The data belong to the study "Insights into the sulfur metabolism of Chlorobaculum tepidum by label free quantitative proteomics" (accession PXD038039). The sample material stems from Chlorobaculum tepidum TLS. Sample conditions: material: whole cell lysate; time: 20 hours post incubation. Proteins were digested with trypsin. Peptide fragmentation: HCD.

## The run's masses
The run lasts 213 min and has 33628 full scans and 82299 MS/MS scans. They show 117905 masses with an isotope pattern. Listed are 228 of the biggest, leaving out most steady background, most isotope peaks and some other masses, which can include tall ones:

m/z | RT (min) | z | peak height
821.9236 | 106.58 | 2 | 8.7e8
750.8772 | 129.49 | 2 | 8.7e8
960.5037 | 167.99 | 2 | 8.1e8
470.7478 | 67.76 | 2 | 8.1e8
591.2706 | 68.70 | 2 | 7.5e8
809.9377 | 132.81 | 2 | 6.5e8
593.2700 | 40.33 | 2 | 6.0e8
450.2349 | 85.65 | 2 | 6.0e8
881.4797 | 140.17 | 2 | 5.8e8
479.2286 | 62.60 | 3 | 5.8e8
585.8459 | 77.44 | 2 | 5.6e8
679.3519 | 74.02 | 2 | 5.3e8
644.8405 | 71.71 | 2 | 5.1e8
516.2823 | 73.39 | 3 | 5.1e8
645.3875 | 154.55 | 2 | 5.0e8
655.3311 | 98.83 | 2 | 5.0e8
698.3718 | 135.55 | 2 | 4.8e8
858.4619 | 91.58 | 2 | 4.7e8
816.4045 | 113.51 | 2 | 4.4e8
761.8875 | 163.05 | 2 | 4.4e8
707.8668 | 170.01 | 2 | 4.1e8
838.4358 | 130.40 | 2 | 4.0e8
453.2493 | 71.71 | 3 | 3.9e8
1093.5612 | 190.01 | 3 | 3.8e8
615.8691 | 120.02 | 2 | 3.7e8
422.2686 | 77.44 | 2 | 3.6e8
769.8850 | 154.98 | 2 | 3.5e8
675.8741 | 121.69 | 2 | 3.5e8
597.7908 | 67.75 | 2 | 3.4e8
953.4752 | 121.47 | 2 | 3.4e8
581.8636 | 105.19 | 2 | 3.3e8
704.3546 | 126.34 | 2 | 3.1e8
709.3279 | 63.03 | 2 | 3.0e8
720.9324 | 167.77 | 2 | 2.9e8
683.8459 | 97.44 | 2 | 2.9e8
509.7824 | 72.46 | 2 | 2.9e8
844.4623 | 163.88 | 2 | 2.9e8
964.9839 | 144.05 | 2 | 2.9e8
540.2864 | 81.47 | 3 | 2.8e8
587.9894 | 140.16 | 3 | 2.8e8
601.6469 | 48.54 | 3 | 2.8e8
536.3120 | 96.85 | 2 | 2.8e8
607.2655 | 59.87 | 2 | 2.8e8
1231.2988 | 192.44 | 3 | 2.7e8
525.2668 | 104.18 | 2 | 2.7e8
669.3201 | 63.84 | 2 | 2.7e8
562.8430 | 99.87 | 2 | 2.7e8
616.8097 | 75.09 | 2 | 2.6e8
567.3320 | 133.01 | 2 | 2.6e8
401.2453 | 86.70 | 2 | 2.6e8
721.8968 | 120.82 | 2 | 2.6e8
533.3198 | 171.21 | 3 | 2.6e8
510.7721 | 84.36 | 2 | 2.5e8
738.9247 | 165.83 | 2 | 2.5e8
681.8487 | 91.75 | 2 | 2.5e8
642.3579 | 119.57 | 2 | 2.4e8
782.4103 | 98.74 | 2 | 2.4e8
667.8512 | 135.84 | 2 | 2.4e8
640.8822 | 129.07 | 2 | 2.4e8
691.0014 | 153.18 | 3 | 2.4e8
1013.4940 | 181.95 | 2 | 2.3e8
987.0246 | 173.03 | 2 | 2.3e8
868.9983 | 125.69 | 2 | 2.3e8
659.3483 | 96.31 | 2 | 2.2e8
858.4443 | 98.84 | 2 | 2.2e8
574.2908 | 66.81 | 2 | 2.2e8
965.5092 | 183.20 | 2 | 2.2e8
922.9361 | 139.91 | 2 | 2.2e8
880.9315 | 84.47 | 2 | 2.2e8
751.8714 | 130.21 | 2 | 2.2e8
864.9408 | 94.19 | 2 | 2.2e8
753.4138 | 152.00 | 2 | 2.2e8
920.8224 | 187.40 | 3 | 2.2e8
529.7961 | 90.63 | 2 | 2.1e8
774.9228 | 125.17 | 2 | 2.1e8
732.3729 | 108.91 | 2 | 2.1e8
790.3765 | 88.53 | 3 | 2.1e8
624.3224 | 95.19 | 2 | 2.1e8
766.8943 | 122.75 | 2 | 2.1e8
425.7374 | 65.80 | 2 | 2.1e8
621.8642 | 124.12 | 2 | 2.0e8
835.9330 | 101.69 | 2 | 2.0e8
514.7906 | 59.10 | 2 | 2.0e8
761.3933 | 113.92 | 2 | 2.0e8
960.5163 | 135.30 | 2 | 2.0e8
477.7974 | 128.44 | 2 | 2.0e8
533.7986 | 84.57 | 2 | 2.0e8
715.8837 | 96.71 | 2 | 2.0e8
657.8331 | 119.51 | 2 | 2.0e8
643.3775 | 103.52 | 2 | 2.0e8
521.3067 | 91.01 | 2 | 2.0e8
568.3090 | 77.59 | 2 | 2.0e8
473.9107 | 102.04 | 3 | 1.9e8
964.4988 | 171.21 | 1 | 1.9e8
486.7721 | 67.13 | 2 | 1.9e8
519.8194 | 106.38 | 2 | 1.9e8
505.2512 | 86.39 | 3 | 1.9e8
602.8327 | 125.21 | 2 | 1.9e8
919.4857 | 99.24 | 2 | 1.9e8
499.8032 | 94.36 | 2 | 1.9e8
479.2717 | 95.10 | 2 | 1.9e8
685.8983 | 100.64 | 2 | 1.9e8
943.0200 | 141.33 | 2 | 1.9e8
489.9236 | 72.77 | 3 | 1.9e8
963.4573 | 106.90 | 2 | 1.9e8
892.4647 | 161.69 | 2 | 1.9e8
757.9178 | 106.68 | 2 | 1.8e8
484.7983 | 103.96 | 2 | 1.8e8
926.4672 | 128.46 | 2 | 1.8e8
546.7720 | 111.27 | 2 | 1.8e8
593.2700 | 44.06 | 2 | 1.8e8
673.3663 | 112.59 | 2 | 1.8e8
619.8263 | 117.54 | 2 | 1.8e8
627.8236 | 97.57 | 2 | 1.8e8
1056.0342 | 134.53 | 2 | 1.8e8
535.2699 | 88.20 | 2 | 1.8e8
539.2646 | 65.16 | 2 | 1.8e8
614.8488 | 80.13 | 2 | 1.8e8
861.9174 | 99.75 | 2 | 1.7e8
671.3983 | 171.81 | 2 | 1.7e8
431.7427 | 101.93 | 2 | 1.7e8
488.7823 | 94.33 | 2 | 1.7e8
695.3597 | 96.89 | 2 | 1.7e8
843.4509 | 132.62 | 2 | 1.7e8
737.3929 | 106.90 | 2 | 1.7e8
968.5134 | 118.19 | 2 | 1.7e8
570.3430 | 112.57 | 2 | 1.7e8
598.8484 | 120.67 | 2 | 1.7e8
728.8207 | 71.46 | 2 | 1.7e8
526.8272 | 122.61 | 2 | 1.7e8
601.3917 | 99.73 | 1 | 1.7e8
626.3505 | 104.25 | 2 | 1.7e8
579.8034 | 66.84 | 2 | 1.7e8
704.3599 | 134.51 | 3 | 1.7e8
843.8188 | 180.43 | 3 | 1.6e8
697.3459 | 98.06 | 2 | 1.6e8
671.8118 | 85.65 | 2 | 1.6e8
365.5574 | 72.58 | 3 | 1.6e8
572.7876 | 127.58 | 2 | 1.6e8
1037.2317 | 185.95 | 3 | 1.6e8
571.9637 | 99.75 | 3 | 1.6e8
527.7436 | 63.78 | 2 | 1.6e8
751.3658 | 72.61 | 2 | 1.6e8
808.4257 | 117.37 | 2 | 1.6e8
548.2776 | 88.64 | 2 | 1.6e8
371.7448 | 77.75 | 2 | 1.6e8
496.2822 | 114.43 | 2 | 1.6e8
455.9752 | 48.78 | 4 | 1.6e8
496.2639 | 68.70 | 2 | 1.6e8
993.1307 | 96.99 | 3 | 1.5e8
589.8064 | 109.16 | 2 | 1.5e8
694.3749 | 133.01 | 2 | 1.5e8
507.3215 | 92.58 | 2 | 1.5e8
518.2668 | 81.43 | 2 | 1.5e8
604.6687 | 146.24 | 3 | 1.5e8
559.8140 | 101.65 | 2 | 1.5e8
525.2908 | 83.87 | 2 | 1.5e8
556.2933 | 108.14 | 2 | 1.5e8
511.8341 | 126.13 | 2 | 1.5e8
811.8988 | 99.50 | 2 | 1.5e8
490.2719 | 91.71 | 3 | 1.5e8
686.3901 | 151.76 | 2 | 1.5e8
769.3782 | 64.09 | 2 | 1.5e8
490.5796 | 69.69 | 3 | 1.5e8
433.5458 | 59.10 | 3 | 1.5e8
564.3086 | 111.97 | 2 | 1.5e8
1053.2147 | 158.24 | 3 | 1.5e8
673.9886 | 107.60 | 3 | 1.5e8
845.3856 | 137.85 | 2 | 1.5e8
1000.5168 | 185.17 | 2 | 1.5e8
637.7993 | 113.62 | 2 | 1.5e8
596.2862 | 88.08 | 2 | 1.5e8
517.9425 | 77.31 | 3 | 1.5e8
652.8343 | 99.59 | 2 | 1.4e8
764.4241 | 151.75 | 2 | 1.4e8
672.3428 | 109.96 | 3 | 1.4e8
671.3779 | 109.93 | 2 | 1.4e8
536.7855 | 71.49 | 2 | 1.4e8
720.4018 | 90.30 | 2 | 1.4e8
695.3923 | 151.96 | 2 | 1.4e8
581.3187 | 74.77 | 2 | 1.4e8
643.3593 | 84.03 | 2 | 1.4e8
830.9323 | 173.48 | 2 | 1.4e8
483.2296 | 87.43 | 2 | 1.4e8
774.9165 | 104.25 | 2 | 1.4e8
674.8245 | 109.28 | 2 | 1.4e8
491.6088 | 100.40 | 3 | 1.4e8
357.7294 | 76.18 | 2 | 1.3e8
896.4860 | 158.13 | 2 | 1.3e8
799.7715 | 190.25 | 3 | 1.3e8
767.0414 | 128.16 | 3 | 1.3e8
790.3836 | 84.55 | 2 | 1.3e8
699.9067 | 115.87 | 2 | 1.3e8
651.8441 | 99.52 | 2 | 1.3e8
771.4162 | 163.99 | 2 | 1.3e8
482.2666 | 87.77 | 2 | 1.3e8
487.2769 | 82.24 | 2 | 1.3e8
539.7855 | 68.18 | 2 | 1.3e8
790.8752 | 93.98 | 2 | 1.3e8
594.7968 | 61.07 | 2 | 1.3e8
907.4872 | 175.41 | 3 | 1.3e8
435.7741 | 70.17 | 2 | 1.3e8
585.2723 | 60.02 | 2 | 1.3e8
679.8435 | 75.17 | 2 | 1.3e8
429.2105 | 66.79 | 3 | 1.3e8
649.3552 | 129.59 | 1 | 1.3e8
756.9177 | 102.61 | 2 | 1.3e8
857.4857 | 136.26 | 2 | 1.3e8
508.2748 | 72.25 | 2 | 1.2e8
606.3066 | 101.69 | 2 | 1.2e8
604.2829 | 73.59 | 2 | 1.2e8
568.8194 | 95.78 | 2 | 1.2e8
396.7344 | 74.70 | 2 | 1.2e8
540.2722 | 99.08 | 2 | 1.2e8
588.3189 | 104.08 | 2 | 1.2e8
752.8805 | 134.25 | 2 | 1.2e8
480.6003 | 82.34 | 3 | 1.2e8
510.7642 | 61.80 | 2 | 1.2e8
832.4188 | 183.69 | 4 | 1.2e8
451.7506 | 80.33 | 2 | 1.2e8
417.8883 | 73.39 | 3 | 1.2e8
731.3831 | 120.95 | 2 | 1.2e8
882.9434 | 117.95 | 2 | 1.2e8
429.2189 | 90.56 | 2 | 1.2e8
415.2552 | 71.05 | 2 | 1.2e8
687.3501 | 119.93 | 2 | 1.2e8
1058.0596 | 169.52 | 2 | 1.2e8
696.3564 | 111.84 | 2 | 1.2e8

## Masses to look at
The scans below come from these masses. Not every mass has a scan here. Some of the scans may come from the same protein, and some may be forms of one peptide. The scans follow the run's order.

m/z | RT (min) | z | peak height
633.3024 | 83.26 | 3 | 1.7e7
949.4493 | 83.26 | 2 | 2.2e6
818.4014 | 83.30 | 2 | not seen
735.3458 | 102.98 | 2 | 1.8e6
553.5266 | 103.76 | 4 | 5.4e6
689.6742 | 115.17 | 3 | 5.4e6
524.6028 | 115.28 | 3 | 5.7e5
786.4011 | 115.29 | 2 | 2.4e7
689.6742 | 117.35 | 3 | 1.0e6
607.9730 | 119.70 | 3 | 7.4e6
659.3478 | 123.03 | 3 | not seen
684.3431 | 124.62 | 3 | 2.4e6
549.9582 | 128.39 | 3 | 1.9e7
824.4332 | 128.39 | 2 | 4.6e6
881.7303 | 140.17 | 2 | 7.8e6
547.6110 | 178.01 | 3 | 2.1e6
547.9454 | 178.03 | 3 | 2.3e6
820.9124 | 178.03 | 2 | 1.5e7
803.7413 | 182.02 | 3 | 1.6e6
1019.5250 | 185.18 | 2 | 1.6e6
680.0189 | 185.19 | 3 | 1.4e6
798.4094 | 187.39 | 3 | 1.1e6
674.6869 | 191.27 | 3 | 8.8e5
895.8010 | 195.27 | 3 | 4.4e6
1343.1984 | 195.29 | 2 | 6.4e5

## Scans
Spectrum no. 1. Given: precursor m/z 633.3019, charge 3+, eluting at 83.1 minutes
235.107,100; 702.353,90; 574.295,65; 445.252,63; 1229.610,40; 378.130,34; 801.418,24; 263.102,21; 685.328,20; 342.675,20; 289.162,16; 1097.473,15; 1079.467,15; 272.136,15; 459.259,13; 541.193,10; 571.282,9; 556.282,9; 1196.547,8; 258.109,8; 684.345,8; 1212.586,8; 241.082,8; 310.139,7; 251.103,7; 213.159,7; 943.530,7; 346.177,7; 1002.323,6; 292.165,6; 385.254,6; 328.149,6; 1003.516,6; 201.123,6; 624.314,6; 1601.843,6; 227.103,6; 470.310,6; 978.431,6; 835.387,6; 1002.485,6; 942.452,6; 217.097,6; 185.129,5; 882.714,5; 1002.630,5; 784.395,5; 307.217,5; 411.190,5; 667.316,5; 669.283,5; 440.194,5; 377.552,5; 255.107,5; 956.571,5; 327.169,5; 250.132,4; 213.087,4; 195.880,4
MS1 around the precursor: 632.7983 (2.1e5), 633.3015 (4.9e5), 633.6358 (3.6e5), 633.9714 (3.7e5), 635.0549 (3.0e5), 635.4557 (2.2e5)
Sequences that fit:
  DFDYKPETTVQEGVNR | 99%
From: NAD-dependent epimerase/dehydratase family protein (CT0230, Q8KFU2)
Marked peaks: a2 (235.11); y6 (702.35); y5 (574.30); y4 (445.25); y11 (1229.61); b3 (378.13); y7 (801.42); b2 (263.10); y6-NH3 (685.33); y6-H2O^2+ (342.68); y2 (289.16); b9 (1097.47); b9-H2O (1079.47); y2-NH3 (272.14); b4 (541.19); y5-H2O (556.28); b10 (1196.55); QE internal (258.11); y6-H2O (684.35); y11-NH3 (1212.59); PET-H2O internal (310.14); YK internal (292.17); PET internal (328.15); y9 (1003.52); TV internal (201.12); PE internal (227.10); y7-NH3 (784.40); b5 (669.28)

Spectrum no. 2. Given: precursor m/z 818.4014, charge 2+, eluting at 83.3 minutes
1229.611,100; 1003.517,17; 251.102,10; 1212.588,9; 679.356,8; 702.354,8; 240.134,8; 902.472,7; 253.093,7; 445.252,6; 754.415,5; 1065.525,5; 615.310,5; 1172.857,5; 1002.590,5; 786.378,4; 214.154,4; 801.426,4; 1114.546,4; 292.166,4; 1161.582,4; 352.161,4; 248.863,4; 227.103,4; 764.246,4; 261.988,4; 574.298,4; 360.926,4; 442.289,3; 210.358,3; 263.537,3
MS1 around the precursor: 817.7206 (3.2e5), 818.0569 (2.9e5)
Compared with scan 1, the neutral mass is about 262.10 Da lighter. Recurring here: scan 1's y4, y5, y6, y7, y9 and y11.
Sequences that fit:
  DYKPETTVQEGVNR | 99%
From: NAD-dependent epimerase/dehydratase family protein (CT0230, Q8KFU2)
Marked peaks: y11 (1229.61); y9 (1003.52); a2 (251.10); y11-NH3 (1212.59); y12^2+ (679.36); y6 (702.35); y8 (902.47); y4 (445.25); y11^2+ (615.31); y7 (801.43); y10-H2O (1114.55); YK internal (292.17); PE internal (227.10); y5 (574.30)

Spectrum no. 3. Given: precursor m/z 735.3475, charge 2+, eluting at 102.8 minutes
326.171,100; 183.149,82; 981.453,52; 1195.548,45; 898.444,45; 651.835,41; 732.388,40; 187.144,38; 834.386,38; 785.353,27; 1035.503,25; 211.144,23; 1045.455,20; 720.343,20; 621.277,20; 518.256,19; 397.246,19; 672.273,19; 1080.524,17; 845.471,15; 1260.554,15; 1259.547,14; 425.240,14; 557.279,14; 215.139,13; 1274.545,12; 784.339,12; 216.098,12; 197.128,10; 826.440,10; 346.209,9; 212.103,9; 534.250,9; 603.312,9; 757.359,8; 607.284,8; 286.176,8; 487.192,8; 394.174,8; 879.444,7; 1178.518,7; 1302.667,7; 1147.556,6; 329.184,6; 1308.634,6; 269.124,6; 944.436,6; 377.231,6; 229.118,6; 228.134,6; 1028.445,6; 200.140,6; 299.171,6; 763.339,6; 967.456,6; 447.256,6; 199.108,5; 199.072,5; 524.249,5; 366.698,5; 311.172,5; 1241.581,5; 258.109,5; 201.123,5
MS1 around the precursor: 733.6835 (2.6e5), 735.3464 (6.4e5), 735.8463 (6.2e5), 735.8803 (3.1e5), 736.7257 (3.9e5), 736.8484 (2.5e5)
Sequences that fit:
  PIDVFNYGNM[+15.9949]QR | 65%
  another sequence or form | 35%
From: NAD-dependent epimerase/dehydratase family protein (CT0230, Q8KFU2), if the peptide is right
Marked peaks: b3 (326.17); a2 (183.15); y8-CH4SO (981.45); y10-CH4SO (1195.55); y7-CH4SO (834.39); b2 (211.14); y8 (1045.46); y6-CH4SO (720.34); y5 (621.28); a4 (397.25); y9-CH4SO (1080.52); y10 isotope (1260.55); y10 (1259.55); b4 (425.24); y5-CH4SO (557.28); y6 (784.34); y11-CH4SO (1308.63); VFNY internal (524.25)

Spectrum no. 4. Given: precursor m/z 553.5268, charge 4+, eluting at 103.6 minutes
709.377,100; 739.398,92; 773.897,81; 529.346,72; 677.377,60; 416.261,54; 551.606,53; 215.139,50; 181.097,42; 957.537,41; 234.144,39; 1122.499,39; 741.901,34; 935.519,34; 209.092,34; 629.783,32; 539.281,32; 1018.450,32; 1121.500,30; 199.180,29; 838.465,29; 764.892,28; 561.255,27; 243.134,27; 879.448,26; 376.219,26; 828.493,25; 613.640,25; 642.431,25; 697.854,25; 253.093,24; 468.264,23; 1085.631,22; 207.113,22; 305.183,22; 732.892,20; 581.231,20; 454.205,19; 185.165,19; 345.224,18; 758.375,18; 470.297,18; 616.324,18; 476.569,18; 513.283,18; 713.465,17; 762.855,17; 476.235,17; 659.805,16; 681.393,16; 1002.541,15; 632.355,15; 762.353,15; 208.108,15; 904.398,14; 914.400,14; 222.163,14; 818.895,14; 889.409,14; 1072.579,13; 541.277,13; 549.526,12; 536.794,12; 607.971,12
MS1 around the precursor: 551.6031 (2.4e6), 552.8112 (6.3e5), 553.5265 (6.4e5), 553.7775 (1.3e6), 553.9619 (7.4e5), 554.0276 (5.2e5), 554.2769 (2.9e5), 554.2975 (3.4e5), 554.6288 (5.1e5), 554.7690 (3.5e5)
Sequences that fit:
  QPFSVHDNVDHPVSLYAASK | 99%
From: NAD-dependent epimerase/dehydratase family protein (CT0230, Q8KFU2)
Marked peaks: y7 (739.40); y15^3+ (551.61); y2 (234.14); b10-H2O isotope (1122.50); y9 (935.52); b2-NH3 (209.09); b11-H2O^2+ (629.78); y5 (539.28); b10-H2O (1121.50); y8 (838.47); b10-H2O^2+ (561.26); y4 (376.22); y17^3+ (613.64); y9^2+ (468.26); y3 (305.18); b8-H2O^2+ (454.21); y14^2+ (758.38); b2-H2O (208.11); y10 (1072.58); b5-H2O (541.28); y10^2+ (536.79)
Likely also present: IEGGM[+15.9949]AKEDAILAAVR (3+), giving b2 (243.13); y3 (345.22); y4 (416.26); y5 (529.35); y6 (642.43); y7 (713.47); y8 (828.49); y9 (957.54); b10 (1018.45); y10 (1085.63)

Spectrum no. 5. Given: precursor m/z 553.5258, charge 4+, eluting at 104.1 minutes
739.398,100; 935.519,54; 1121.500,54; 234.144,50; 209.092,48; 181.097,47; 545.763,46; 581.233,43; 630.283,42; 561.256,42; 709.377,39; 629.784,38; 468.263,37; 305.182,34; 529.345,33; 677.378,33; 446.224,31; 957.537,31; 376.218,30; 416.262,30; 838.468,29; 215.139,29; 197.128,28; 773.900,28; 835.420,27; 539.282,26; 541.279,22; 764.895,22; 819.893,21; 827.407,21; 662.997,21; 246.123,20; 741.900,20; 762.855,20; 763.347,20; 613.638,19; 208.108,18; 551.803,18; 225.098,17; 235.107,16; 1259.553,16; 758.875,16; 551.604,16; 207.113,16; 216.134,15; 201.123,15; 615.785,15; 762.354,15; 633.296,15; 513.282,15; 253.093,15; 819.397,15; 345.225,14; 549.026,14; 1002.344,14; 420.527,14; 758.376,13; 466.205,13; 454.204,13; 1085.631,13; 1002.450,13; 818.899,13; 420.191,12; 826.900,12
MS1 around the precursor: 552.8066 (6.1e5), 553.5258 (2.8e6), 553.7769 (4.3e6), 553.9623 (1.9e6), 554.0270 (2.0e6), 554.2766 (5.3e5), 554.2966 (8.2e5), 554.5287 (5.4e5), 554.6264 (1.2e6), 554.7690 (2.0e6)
The same precursor as scan 4. Recurring here: scan 4's y5, y7, y8, y9, y9^2+, y14^2+, y15^3+ and y17^3+.
Sequences that fit:
  QPFSVHDNVDHPVSLYAASK | 99%
From: NAD-dependent epimerase/dehydratase family protein (CT0230, Q8KFU2)
Marked peaks: y7 (739.40); y9 (935.52); b10-H2O (1121.50); y2 (234.14); b2-NH3 (209.09); b11-H2O^2+ isotope (630.28); b10-H2O^2+ (561.26); b11-H2O^2+ (629.78); y9^2+ (468.26); y3 (305.18); y4 (376.22); y8 (838.47); PV internal (197.13); y5 (539.28); b5-H2O (541.28); y15^2+ isotope (827.41); y17^3+ (613.64); b2-H2O (208.11); HD-CO internal (225.10); FS internal (235.11); b11-NH3 (1259.55); y14^2+ isotope (758.88); y15^3+ (551.60); FS-CO internal (207.11); y2-H2O (216.13); SL internal (201.12); HD internal (253.09); prec-H2O^4+ (549.03); y14^2+ (758.38); VHDN internal (466.21); b8-H2O^2+ (454.20); y15^2+ (826.90)

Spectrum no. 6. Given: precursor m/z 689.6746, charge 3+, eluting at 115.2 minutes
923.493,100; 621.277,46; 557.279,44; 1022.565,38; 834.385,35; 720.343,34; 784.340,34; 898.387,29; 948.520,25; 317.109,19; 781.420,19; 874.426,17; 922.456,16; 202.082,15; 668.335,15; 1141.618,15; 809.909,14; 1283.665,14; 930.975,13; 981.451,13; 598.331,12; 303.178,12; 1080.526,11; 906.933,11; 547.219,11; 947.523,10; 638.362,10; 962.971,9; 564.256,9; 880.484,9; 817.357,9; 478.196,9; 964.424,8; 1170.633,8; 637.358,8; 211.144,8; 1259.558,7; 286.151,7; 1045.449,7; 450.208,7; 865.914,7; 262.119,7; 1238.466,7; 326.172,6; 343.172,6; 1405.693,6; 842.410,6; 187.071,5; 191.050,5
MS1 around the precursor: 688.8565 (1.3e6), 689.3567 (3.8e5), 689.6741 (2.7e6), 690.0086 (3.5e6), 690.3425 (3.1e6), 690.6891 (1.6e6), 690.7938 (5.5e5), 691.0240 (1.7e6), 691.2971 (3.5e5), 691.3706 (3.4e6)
Sequences that fit:
  AALEGRPIDVFNYGNM[+15.9949]QR | 99%
From: NAD-dependent epimerase/dehydratase family protein (CT0230, Q8KFU2)
Marked peaks: b9 (923.49); y5 (621.28); y5-CH4SO (557.28); b10 (1022.57); y7-CH4SO (834.39); y6-CH4SO (720.34); y6 (784.34); y7 (898.39); b12 (1283.67); y16-CH4SO^2+ (930.98); y8-CH4SO (981.45); b6 (598.33); y2 (303.18); y9-CH4SO (1080.53); y16^2+ (962.97); y4 (564.26); PI internal (211.14); y10 (1259.56); y2-NH3 (286.15); y8 (1045.45); y3 (450.21); FN internal (262.12); PID internal (326.17); EGR internal (343.17); y12-CH4SO (1405.69); EG internal (187.07)

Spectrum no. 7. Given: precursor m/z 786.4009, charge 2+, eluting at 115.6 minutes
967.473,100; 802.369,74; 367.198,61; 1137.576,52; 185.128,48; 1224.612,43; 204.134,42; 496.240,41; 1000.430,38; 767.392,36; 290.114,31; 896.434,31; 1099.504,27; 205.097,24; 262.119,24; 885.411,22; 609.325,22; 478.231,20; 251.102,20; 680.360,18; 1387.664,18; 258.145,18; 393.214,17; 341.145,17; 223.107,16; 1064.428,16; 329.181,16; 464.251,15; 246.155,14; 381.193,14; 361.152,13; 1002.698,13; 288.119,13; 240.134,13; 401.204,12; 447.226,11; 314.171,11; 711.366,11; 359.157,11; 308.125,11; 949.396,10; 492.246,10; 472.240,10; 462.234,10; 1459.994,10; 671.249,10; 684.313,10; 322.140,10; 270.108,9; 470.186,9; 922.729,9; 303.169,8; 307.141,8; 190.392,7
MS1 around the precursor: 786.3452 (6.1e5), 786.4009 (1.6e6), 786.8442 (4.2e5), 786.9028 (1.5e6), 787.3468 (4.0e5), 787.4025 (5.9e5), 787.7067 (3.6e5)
Sequences that fit:
  LAYSGIAESAIEYGK | 99%
From: NAD-dependent epimerase/dehydratase family protein (CT0230, Q8KFU2)
Marked peaks: y9 (967.47); y3 (367.20); y11 (1137.58); b2 (185.13); y12 (1224.61); y2 (204.13); y4 (496.24); y7 (767.39); YSG-H2O internal (290.11); y8 (896.43); y5 (609.33); y4-H2O (478.23); YS internal (251.10); y6 (680.36); y13 (1387.66); SGI internal (258.15); YS-CO internal (223.11); SGIA internal (329.18); a5 (464.25); AES internal (288.12); SGI-H2O internal (240.13); IAES internal (401.20); IAE internal (314.17); AESA internal (359.16); YSG internal (308.13); b5 (492.25); AYS internal (322.14); AES-H2O internal (270.11)
Likely also present: GFGFVDM[+15.9949]PNESEAR (2+), giving b2 (205.10); y2 (246.16); b3 (262.12); y4 (462.23); y7 (802.37); y8 (949.40); y9 (1064.43)

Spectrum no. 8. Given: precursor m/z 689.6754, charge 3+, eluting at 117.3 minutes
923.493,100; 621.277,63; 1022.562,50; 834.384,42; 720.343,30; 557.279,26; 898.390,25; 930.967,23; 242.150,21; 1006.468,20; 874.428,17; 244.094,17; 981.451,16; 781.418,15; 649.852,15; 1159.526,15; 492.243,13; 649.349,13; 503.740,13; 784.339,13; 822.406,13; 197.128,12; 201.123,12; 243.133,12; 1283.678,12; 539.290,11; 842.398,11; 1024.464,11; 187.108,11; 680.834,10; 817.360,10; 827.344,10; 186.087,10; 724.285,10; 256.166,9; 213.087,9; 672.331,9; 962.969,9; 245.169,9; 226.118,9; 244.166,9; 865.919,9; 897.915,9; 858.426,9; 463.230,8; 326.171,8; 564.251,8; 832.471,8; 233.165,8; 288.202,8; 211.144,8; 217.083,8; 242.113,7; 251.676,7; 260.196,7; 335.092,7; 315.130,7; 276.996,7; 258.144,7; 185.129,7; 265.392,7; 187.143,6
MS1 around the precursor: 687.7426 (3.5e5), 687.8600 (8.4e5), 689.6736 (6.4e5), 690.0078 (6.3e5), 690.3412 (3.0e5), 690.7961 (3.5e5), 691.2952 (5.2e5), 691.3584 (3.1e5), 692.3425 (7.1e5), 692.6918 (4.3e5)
Same precursor as scan 6, but 2 min later. Recurring here: that scan's b9, b10, b12, y4, y5, y6, y7 and y16^2+.
Sequences that fit:
  AALEGRPIDVFNYGNM[+15.9949]QR | 90%
From: NAD-dependent epimerase/dehydratase family protein (CT0230, Q8KFU2)
Marked peaks: b9 (923.49); y5 (621.28); b10 (1022.56); y7-CH4SO (834.38); y6-CH4SO (720.34); y5-CH4SO (557.28); y7 (898.39); y16-CH4SO^2+ (930.97); y8-CH4SO (981.45); y6 (784.34); b12 (1283.68); b3 (256.17); y16^2+ (962.97); y15-NH3^2+ (897.92); PID internal (326.17); y4 (564.25)

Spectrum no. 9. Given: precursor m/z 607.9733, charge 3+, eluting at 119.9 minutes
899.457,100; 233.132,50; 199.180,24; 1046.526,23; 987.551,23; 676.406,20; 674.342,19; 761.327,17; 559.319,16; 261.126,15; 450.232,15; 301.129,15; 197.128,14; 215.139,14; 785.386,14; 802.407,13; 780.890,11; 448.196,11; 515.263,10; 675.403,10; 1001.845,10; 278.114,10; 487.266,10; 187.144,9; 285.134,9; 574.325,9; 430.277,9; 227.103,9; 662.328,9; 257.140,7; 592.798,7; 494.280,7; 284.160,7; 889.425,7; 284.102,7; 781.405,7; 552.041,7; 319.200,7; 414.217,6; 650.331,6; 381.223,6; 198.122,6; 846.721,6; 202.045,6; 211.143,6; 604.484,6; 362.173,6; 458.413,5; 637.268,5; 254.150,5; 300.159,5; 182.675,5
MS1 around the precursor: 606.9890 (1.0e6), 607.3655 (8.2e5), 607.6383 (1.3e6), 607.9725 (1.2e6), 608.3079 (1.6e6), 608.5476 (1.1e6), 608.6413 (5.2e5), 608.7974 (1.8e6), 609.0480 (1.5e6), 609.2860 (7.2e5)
Sequences that fit: no reliable match
Seems to contain ions of: M[+15.9949]LTIYHFPQDEAALR (3+), giving b2 (261.13); b3 (362.17); y4 (430.28); y5 (559.32); y6 (674.34); y7 (802.41); y8 (899.46); y9 (1046.53)

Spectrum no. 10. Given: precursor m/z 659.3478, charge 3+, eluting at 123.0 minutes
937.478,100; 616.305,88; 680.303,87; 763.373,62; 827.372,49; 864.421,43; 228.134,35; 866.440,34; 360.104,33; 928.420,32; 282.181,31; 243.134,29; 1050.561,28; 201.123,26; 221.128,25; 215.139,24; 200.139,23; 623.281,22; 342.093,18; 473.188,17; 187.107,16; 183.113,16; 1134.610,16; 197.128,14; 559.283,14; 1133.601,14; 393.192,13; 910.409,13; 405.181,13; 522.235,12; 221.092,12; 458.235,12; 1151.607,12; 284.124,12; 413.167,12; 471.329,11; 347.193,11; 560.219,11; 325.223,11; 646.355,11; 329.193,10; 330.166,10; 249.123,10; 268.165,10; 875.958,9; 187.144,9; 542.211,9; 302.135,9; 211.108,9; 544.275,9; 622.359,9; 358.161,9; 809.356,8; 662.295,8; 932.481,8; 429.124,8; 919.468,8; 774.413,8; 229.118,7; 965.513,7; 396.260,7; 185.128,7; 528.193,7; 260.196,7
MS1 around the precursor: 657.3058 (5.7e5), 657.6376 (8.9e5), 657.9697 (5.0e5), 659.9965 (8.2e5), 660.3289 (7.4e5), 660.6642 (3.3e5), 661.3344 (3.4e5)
Sequences that fit:
  LNLEDKEGIDNLFKAEK | 90%
From: NAD-dependent epimerase/dehydratase family protein (CT0230, Q8KFU2)
Marked peaks: b2 (228.13); y15-NH3^2+ (866.44); a2 (200.14); y10 (1134.61); y3 (347.19); y3-NH3 (330.17); b2-NH3 (211.11); y5 (622.36)
Likely also present: KPVASYYGALTFGTEAM[+15.9949]R (3+), giving b3 (325.22); y3 (393.19); b4 (396.26); y4 (522.24); y5 (623.28); b6 (646.36); y6 (680.30); y7 (827.37); y8 (928.42); b9 (937.48); b10 (1050.56); b11 (1151.61)

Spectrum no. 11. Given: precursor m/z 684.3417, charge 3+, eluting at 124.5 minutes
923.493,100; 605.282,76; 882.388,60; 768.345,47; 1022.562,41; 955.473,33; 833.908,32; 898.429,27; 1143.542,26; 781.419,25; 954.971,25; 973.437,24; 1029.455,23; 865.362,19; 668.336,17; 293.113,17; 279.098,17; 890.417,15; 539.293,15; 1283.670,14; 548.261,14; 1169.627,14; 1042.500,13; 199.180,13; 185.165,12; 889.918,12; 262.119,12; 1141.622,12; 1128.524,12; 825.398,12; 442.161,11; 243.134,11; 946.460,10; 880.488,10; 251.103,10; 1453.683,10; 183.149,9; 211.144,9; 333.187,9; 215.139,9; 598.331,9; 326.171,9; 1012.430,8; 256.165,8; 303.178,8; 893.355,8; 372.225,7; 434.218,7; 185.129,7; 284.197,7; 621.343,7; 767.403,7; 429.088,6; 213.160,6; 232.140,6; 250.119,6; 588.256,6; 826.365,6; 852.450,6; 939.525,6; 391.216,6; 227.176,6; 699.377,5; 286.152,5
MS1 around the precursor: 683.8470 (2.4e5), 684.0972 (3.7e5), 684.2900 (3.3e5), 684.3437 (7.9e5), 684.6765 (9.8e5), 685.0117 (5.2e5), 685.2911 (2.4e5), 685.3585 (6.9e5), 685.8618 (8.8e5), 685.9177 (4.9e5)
Relative to scan 6, the neutral mass is about 16.00 Da lighter. The peaks in common include that scan's b6, b9, b10, b12 and y2. Shifted by that mass: scan 6's y3 to 434.22, y4 to 548.26, y5 to 605.28, y6 to 768.35, y7 to 882.39.
Sequences that fit:
  AALEGRPIDVFNYGNMQR | 99%
From: NAD-dependent epimerase/dehydratase family protein (CT0230, Q8KFU2)
Marked peaks: b9 (923.49); y5 (605.28); y7 (882.39); y6 (768.35); b10 (1022.56); y16^2+ isotope (955.47); y14^2+ (833.91); y15^2+ (898.43); y16^2+ (954.97); y8 (1029.46); y7-NH3 (865.36); y15-NH3^2+ isotope (890.42); b12 (1283.67); y4 (548.26); b11 (1169.63); y15-NH3^2+ (889.92); FN internal (262.12); y9 (1128.52); y14-NH3^2+ (825.40); LE internal (243.13); y16-NH3^2+ (946.46); y12 (1453.68); PI-CO internal (183.15); PI internal (211.14); LE-CO internal (215.14); b6 (598.33); PID internal (326.17); y8-NH3 (1012.43); b3 (256.17); y2 (303.18); y3 (434.22); AL internal (185.13); y5-NH3 (588.26); y2-NH3 (286.15)

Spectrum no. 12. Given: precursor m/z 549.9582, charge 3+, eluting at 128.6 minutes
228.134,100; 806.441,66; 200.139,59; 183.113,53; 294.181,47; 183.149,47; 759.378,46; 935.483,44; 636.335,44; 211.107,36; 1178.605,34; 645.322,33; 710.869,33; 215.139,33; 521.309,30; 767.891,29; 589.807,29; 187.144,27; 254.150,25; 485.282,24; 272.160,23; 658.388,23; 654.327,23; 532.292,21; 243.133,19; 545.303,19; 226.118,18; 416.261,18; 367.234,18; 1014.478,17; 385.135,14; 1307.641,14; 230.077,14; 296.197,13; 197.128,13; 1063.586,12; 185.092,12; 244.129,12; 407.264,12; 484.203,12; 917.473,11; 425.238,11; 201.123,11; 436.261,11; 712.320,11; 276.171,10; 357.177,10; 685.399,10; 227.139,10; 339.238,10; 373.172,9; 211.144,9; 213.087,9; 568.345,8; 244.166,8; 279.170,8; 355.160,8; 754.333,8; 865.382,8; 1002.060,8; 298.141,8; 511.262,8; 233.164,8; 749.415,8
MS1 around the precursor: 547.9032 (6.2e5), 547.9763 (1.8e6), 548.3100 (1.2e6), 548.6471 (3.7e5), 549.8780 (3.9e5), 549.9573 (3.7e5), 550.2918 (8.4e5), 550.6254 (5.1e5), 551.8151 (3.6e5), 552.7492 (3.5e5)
Sequences that fit:
  LNLEDKEGIDNLFK | 99%
From: NAD-dependent epimerase/dehydratase family protein (CT0230, Q8KFU2)
Marked peaks: b2 (228.13); y7 (806.44); a2 (200.14); y2 (294.18); y13-NH3^2+ (759.38); y8 (935.48); y5 (636.34); b2-NH3 (211.11); y10 (1178.61); y11-H2O^2+ (645.32); y12^2+ (710.87); LE-CO internal (215.14); y4 (521.31); y13^2+ (767.89); y10^2+ (589.81); y11^2+ (654.33); y9^2+ (532.29); LE internal (243.13); y11 (1307.64); DN internal (230.08); y9 (1063.59); DK internal (244.13); y3 (407.26); y8-H2O (917.47); y2-H2O (276.17); NLE internal (357.18); EDK internal (373.17); EDK-H2O internal (355.16); y6 (749.42)

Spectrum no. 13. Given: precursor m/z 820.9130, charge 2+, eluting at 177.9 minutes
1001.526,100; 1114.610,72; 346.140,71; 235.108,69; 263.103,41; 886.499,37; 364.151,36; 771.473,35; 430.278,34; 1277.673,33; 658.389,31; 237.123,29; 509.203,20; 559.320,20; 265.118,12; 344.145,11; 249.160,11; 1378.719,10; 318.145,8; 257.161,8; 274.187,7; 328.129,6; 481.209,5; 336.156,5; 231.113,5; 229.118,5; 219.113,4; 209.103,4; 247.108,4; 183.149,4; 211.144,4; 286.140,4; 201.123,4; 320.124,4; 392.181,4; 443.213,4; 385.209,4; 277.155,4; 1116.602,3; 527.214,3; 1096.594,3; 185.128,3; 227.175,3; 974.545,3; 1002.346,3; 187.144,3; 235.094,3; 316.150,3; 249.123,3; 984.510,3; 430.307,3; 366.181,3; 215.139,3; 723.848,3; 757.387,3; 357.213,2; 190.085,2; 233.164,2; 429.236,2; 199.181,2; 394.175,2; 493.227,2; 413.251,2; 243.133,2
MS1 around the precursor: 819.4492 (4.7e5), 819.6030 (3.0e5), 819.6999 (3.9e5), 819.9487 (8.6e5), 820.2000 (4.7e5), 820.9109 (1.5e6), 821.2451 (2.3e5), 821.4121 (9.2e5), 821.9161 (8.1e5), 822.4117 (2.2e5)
Sequences that fit:
  DFTYIDDIVEGVVR | 99%
From: NAD-dependent epimerase/dehydratase family protein (CT0230, Q8KFU2)
Marked peaks: y9 (1001.53); y10 (1114.61); b3-H2O (346.14); a2 (235.11); b2 (263.10); y8 (886.50); b3 (364.15); y7 (771.47); y4 (430.28); y11 (1277.67); y6 (658.39); TY-CO internal (237.12); b4-H2O (509.20); y5 (559.32); TY internal (265.12); IDD internal (344.15); YI-CO internal (249.16); y12 (1378.72); y2-NH3 (257.16); y2 (274.19); a3 (336.16); FT-H2O internal (231.11); ID internal (229.12); TY-H2O internal (247.11); VEG internal (286.14); ID-CO internal (201.12); YID internal (392.18); DDIV internal (443.21); VEGV internal (385.21); YI internal (277.16); b4 (527.21); y10-H2O (1096.59); FT internal (249.12); TYID internal (493.23); y4-NH3 (413.25)

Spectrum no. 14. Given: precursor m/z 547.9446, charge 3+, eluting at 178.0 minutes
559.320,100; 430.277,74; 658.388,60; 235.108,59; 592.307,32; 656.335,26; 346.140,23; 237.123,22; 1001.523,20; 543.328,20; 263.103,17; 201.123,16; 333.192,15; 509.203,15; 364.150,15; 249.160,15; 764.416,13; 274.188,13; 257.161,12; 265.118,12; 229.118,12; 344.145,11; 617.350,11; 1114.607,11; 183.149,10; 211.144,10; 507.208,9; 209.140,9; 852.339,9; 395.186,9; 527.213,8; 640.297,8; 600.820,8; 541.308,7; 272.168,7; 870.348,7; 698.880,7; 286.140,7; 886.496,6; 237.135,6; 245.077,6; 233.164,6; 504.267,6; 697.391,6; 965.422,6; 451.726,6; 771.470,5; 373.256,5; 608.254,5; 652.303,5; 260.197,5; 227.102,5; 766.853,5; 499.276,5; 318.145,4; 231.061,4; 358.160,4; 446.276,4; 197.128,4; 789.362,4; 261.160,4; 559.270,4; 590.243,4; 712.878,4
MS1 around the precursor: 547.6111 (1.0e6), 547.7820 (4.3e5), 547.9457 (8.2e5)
Sequences that fit:
  DFTYIDDIVEGVVR selected as M+1 | 99%
From: NAD-dependent epimerase/dehydratase family protein (CT0230, Q8KFU2)
Marked peaks: y5 (559.32); y4 (430.28); y6 (658.39); a2 (235.11); b3-H2O (346.14); TY-CO internal (237.12); y9 (1001.52); b2 (263.10); ID-CO internal (201.12); b4-H2O (509.20); b3 (364.15); y2 (274.19); y2-NH3 (257.16); TY internal (265.12); ID internal (229.12); IDD internal (344.15); y10 (1114.61); YIDD internal (507.21); b7-H2O (852.34); b4 (527.21); b5 (640.30); y5-H2O (541.31); b7 (870.35); VEG internal (286.14); y8 (886.50); b8-H2O (965.42); y7 (771.47); y3 (373.26); DD internal (231.06)

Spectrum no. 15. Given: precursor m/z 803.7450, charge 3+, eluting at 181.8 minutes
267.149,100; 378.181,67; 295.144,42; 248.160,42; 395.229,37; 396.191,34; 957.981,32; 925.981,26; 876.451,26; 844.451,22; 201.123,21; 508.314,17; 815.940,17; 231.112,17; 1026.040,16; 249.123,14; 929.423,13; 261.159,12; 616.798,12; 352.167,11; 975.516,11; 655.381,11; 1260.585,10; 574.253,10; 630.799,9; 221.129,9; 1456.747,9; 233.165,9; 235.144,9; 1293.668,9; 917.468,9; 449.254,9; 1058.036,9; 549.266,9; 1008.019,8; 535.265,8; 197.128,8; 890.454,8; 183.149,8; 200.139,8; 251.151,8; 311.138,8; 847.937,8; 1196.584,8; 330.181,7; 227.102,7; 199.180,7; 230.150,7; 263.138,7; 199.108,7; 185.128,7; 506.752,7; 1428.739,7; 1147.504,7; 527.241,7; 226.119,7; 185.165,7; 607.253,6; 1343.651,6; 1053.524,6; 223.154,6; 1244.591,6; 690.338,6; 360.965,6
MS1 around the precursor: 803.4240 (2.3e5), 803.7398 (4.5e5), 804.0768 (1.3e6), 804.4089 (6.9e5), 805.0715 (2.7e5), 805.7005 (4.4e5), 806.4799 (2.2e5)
Sequences that fit:
  FFTVYGPWGRPDM[+15.9949]ALFLFTK | 90%
From: NAD-dependent epimerase/dehydratase family protein (CT0230, Q8KFU2)
Marked peaks: a2 (267.15); b3-H2O (378.18); b2 (295.14); y2 (248.16); y3 (395.23); b3 (396.19); y16^2+ (957.98); y16-CH4SO^2+ (925.98); y15^2+ (876.45); y15-CH4SO^2+ (844.45); TV internal (201.12); y4 (508.31); y14-CH4SO^2+ (815.94); FT-H2O internal (231.11); y18-CH4SO^2+ (1026.04); FT internal (249.12); LF internal (261.16); y5 (655.38); FT-CO internal (221.13); LF-CO internal (233.17); VY-CO internal (235.14); y18^2+ (1058.04); y14^2+ (847.94); y2-H2O (230.15); VY internal (263.14); AL internal (185.13)

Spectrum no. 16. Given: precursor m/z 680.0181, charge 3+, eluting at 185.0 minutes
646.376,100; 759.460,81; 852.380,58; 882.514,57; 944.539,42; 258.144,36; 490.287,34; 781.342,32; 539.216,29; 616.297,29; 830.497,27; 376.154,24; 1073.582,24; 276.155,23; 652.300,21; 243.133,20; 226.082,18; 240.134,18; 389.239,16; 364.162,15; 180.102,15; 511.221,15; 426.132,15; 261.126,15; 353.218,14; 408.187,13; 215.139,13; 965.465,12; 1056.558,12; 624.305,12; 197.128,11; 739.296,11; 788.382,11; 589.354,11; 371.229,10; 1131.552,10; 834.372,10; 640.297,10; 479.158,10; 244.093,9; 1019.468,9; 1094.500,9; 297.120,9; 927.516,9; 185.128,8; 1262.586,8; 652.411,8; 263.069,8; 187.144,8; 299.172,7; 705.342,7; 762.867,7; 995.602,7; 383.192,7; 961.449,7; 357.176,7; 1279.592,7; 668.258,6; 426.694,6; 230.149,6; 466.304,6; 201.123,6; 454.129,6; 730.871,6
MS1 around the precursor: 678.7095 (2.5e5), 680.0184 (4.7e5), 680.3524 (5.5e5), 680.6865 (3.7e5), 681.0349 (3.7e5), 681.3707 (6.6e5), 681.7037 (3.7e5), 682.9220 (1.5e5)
Sequences that fit:
  LM[+15.9949]DYIEALENALGVTIEK | 99%
From: NAD-dependent epimerase/dehydratase family protein (CT0230, Q8KFU2)
Marked peaks: y6 (646.38); y7 (759.46); b7 (852.38); y9 (944.54); y2-H2O (258.14); y4 (490.29); b6 (781.34); b4 (539.22); y8 (830.50); b3 (376.15); y10 (1073.58); y2 (276.16); b5 (652.30); IE internal (243.13); EN-H2O internal (226.08); y3 (389.24); a4 (511.22); M[+15.9949]DY internal (426.13); b2 (261.13); TI internal (215.14); b8 (965.47); y10-NH3 (1056.56); a5 (624.31); b2-CH4SO (197.13); b7-CH4SO (788.38); y5 (589.35); y3-H2O (371.23); b7-H2O (834.37); EN internal (244.09); b9 (1094.50); y9-NH3 (927.52); AL internal (185.13); M[+15.9949]D internal (263.07); TI-CO internal (187.14); NAL internal (299.17); LEN internal (357.18); b11 (1279.59); VT internal (201.12)

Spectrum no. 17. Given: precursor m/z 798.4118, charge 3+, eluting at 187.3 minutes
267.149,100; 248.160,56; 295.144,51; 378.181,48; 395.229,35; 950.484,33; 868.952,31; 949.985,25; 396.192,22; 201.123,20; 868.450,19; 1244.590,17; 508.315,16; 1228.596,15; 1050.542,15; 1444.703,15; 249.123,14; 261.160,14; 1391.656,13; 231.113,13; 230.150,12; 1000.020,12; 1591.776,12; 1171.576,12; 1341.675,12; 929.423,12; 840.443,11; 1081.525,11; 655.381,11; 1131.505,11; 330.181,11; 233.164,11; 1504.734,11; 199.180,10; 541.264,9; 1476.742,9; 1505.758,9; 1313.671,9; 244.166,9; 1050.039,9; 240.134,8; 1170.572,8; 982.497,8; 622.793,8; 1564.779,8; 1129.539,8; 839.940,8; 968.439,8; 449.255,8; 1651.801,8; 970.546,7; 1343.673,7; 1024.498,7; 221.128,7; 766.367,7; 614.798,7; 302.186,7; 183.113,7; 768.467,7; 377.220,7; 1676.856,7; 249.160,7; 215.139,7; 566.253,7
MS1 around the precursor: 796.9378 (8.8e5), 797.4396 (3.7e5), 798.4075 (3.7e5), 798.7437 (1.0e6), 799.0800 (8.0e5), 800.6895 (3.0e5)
Against scan 15, this peptide measures about 16.00 Da lighter. Recurring here: that scan's b2, b3, y2, y3, y4 and y5. Shifted by that mass, divided by the ion's charge: scan 15's y14^2+ to 839.94, y15^2+ to 868.45, y16^2+ to 949.99, y18^2+ to 1050.04.
Sequences that fit:
  FFTVYGPWGRPDMALFLFTK | 99%
From: NAD-dependent epimerase/dehydratase family protein (CT0230, Q8KFU2)
Marked peaks: a2 (267.15); y2 (248.16); b2 (295.14); b3-H2O (378.18); y3 (395.23); y16^2+ isotope (950.48); y15^2+ isotope (868.95); y16^2+ (949.99); b3 (396.19); TV internal (201.12); y15^2+ (868.45); y4 (508.32); y18^2+ isotope (1050.54); FT internal (249.12); LF internal (261.16); FT-H2O internal (231.11); y2-H2O (230.15); y14^2+ isotope (840.44); y5 (655.38); LF-CO internal (233.16); y18^2+ (1050.04); y14^2+ (839.94); y8 (970.55); FT-CO internal (221.13); TV-H2O internal (183.11); y6 (768.47); y3-H2O (377.22)

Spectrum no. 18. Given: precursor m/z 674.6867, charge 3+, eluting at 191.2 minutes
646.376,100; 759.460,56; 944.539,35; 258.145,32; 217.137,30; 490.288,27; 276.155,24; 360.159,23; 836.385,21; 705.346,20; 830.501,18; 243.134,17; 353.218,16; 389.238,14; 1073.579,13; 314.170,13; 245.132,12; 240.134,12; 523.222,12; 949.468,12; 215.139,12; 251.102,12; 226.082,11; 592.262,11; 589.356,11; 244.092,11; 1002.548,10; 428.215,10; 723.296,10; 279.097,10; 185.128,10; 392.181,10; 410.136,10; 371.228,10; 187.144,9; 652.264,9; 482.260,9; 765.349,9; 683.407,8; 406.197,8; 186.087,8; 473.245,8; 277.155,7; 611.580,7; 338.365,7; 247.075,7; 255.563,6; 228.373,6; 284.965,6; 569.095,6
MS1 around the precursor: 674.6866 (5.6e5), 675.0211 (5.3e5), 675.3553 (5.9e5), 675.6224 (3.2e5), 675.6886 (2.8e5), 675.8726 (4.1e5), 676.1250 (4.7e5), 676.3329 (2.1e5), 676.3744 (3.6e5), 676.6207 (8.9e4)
Against scan 16, the neutral mass is about 15.99 Da lighter. Recurring here: that scan's y3, y4, y5, y6, y7, y8, y9 and y10. Shifted by that mass: that scan's b2 to 245.13, b3 to 360.16, b4 to 523.22, b6 to 765.35, b7 to 836.39.
Sequences that fit:
  LMDYIEALENALGVTIEK | 99%
From: NAD-dependent epimerase/dehydratase family protein (CT0230, Q8KFU2)
Marked peaks: y6 (646.38); y7 (759.46); y9 (944.54); y2-H2O (258.15); a2 (217.14); y4 (490.29); y2 (276.16); b3 (360.16); b7 (836.39); y8 (830.50); IE internal (243.13); y3 (389.24); y10 (1073.58); IEA internal (314.17); b2 (245.13); b4 (523.22); b8 (949.47); TI internal (215.14); DY-CO internal (251.10); EN-H2O internal (226.08); y5 (589.36); EN internal (244.09); ALEN internal (428.22); DY internal (279.10); AL internal (185.13); DYI internal (392.18); MDY internal (410.14); y3-H2O (371.23); TI-CO internal (187.14); b6 (765.35); YIE internal (406.20); NA internal (186.09); YI internal (277.16); MD internal (247.08)

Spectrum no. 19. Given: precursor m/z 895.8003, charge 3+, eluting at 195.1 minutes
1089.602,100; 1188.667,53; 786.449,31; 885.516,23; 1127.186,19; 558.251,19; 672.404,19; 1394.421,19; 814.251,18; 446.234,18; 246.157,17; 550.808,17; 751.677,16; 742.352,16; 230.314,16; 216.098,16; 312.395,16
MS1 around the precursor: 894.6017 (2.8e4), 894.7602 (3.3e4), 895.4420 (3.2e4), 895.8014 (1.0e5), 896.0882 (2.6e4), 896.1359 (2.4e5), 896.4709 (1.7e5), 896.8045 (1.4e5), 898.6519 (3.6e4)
Sequences that fit:
  YSLTNPASYVSSNIVGFVNLLEAAR | 90%
From: NAD-dependent epimerase/dehydratase family protein (CT0230, Q8KFU2)
Marked peaks: y10 (1089.60); y11 (1188.67); y7 (786.45); y8 (885.52); y6 (672.40); y4 (446.23); y2 (246.16); TN internal (216.10)

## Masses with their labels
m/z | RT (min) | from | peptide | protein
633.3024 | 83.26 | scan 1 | DFDYKPETTVQEGVNR | NAD-dependent epimerase/dehydratase family protein (Q8KFU2)
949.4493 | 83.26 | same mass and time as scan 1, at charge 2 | DFDYKPETTVQEGVNR | NAD-dependent epimerase/dehydratase family protein (Q8KFU2)
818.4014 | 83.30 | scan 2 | DYKPETTVQEGVNR | NAD-dependent epimerase/dehydratase family protein (Q8KFU2)
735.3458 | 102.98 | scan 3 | PIDVFNYGNM[+15.9949]QR (uncertain) | NAD-dependent epimerase/dehydratase family protein (Q8KFU2), if the peptide is right
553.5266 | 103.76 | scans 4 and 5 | QPFSVHDNVDHPVSLYAASK | NAD-dependent epimerase/dehydratase family protein (Q8KFU2)
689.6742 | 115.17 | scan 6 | AALEGRPIDVFNYGNM[+15.9949]QR | NAD-dependent epimerase/dehydratase family protein (Q8KFU2)
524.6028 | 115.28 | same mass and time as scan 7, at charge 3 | LAYSGIAESAIEYGK | NAD-dependent epimerase/dehydratase family protein (Q8KFU2)
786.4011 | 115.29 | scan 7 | LAYSGIAESAIEYGK | NAD-dependent epimerase/dehydratase family protein (Q8KFU2)
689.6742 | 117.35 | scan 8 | AALEGRPIDVFNYGNM[+15.9949]QR | NAD-dependent epimerase/dehydratase family protein (Q8KFU2)
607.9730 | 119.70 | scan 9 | unknown | -
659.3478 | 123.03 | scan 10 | LNLEDKEGIDNLFKAEK | NAD-dependent epimerase/dehydratase family protein (Q8KFU2)
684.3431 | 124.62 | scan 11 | AALEGRPIDVFNYGNMQR | NAD-dependent epimerase/dehydratase family protein (Q8KFU2)
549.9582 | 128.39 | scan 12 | LNLEDKEGIDNLFK | NAD-dependent epimerase/dehydratase family protein (Q8KFU2)
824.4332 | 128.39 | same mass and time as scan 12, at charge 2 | LNLEDKEGIDNLFK | NAD-dependent epimerase/dehydratase family protein (Q8KFU2)
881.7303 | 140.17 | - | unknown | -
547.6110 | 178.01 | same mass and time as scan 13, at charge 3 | DFTYIDDIVEGVVR | NAD-dependent epimerase/dehydratase family protein (Q8KFU2)
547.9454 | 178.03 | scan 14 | DFTYIDDIVEGVVR selected as M+1 | NAD-dependent epimerase/dehydratase family protein (Q8KFU2)
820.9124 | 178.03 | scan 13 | DFTYIDDIVEGVVR | NAD-dependent epimerase/dehydratase family protein (Q8KFU2)
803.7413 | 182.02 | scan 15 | FFTVYGPWGRPDM[+15.9949]ALFLFTK | NAD-dependent epimerase/dehydratase family protein (Q8KFU2)
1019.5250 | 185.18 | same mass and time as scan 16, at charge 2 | LM[+15.9949]DYIEALENALGVTIEK | NAD-dependent epimerase/dehydratase family protein (Q8KFU2)
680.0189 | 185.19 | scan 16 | LM[+15.9949]DYIEALENALGVTIEK | NAD-dependent epimerase/dehydratase family protein (Q8KFU2)
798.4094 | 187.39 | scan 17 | FFTVYGPWGRPDMALFLFTK | NAD-dependent epimerase/dehydratase family protein (Q8KFU2)
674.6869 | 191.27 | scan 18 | LMDYIEALENALGVTIEK | NAD-dependent epimerase/dehydratase family protein (Q8KFU2)
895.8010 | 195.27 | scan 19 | YSLTNPASYVSSNIVGFVNLLEAAR | NAD-dependent epimerase/dehydratase family protein (Q8KFU2)
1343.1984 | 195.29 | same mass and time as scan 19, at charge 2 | YSLTNPASYVSSNIVGFVNLLEAAR | NAD-dependent epimerase/dehydratase family protein (Q8KFU2)

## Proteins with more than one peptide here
- Scans 1, 2, 4, 5, 6, 7, 8, 10, 11, 12, 13, 14, 15, 16, 17, 18 and 19: 11 peptides of NAD-dependent epimerase/dehydratase family protein (CT0230, Q8KFU2). These scans cover residues 46-60, 75-91, 106-130, 152-171, 194-245, 284-301 and 324-339 of its 350 residues. Scan 3 may belong here too.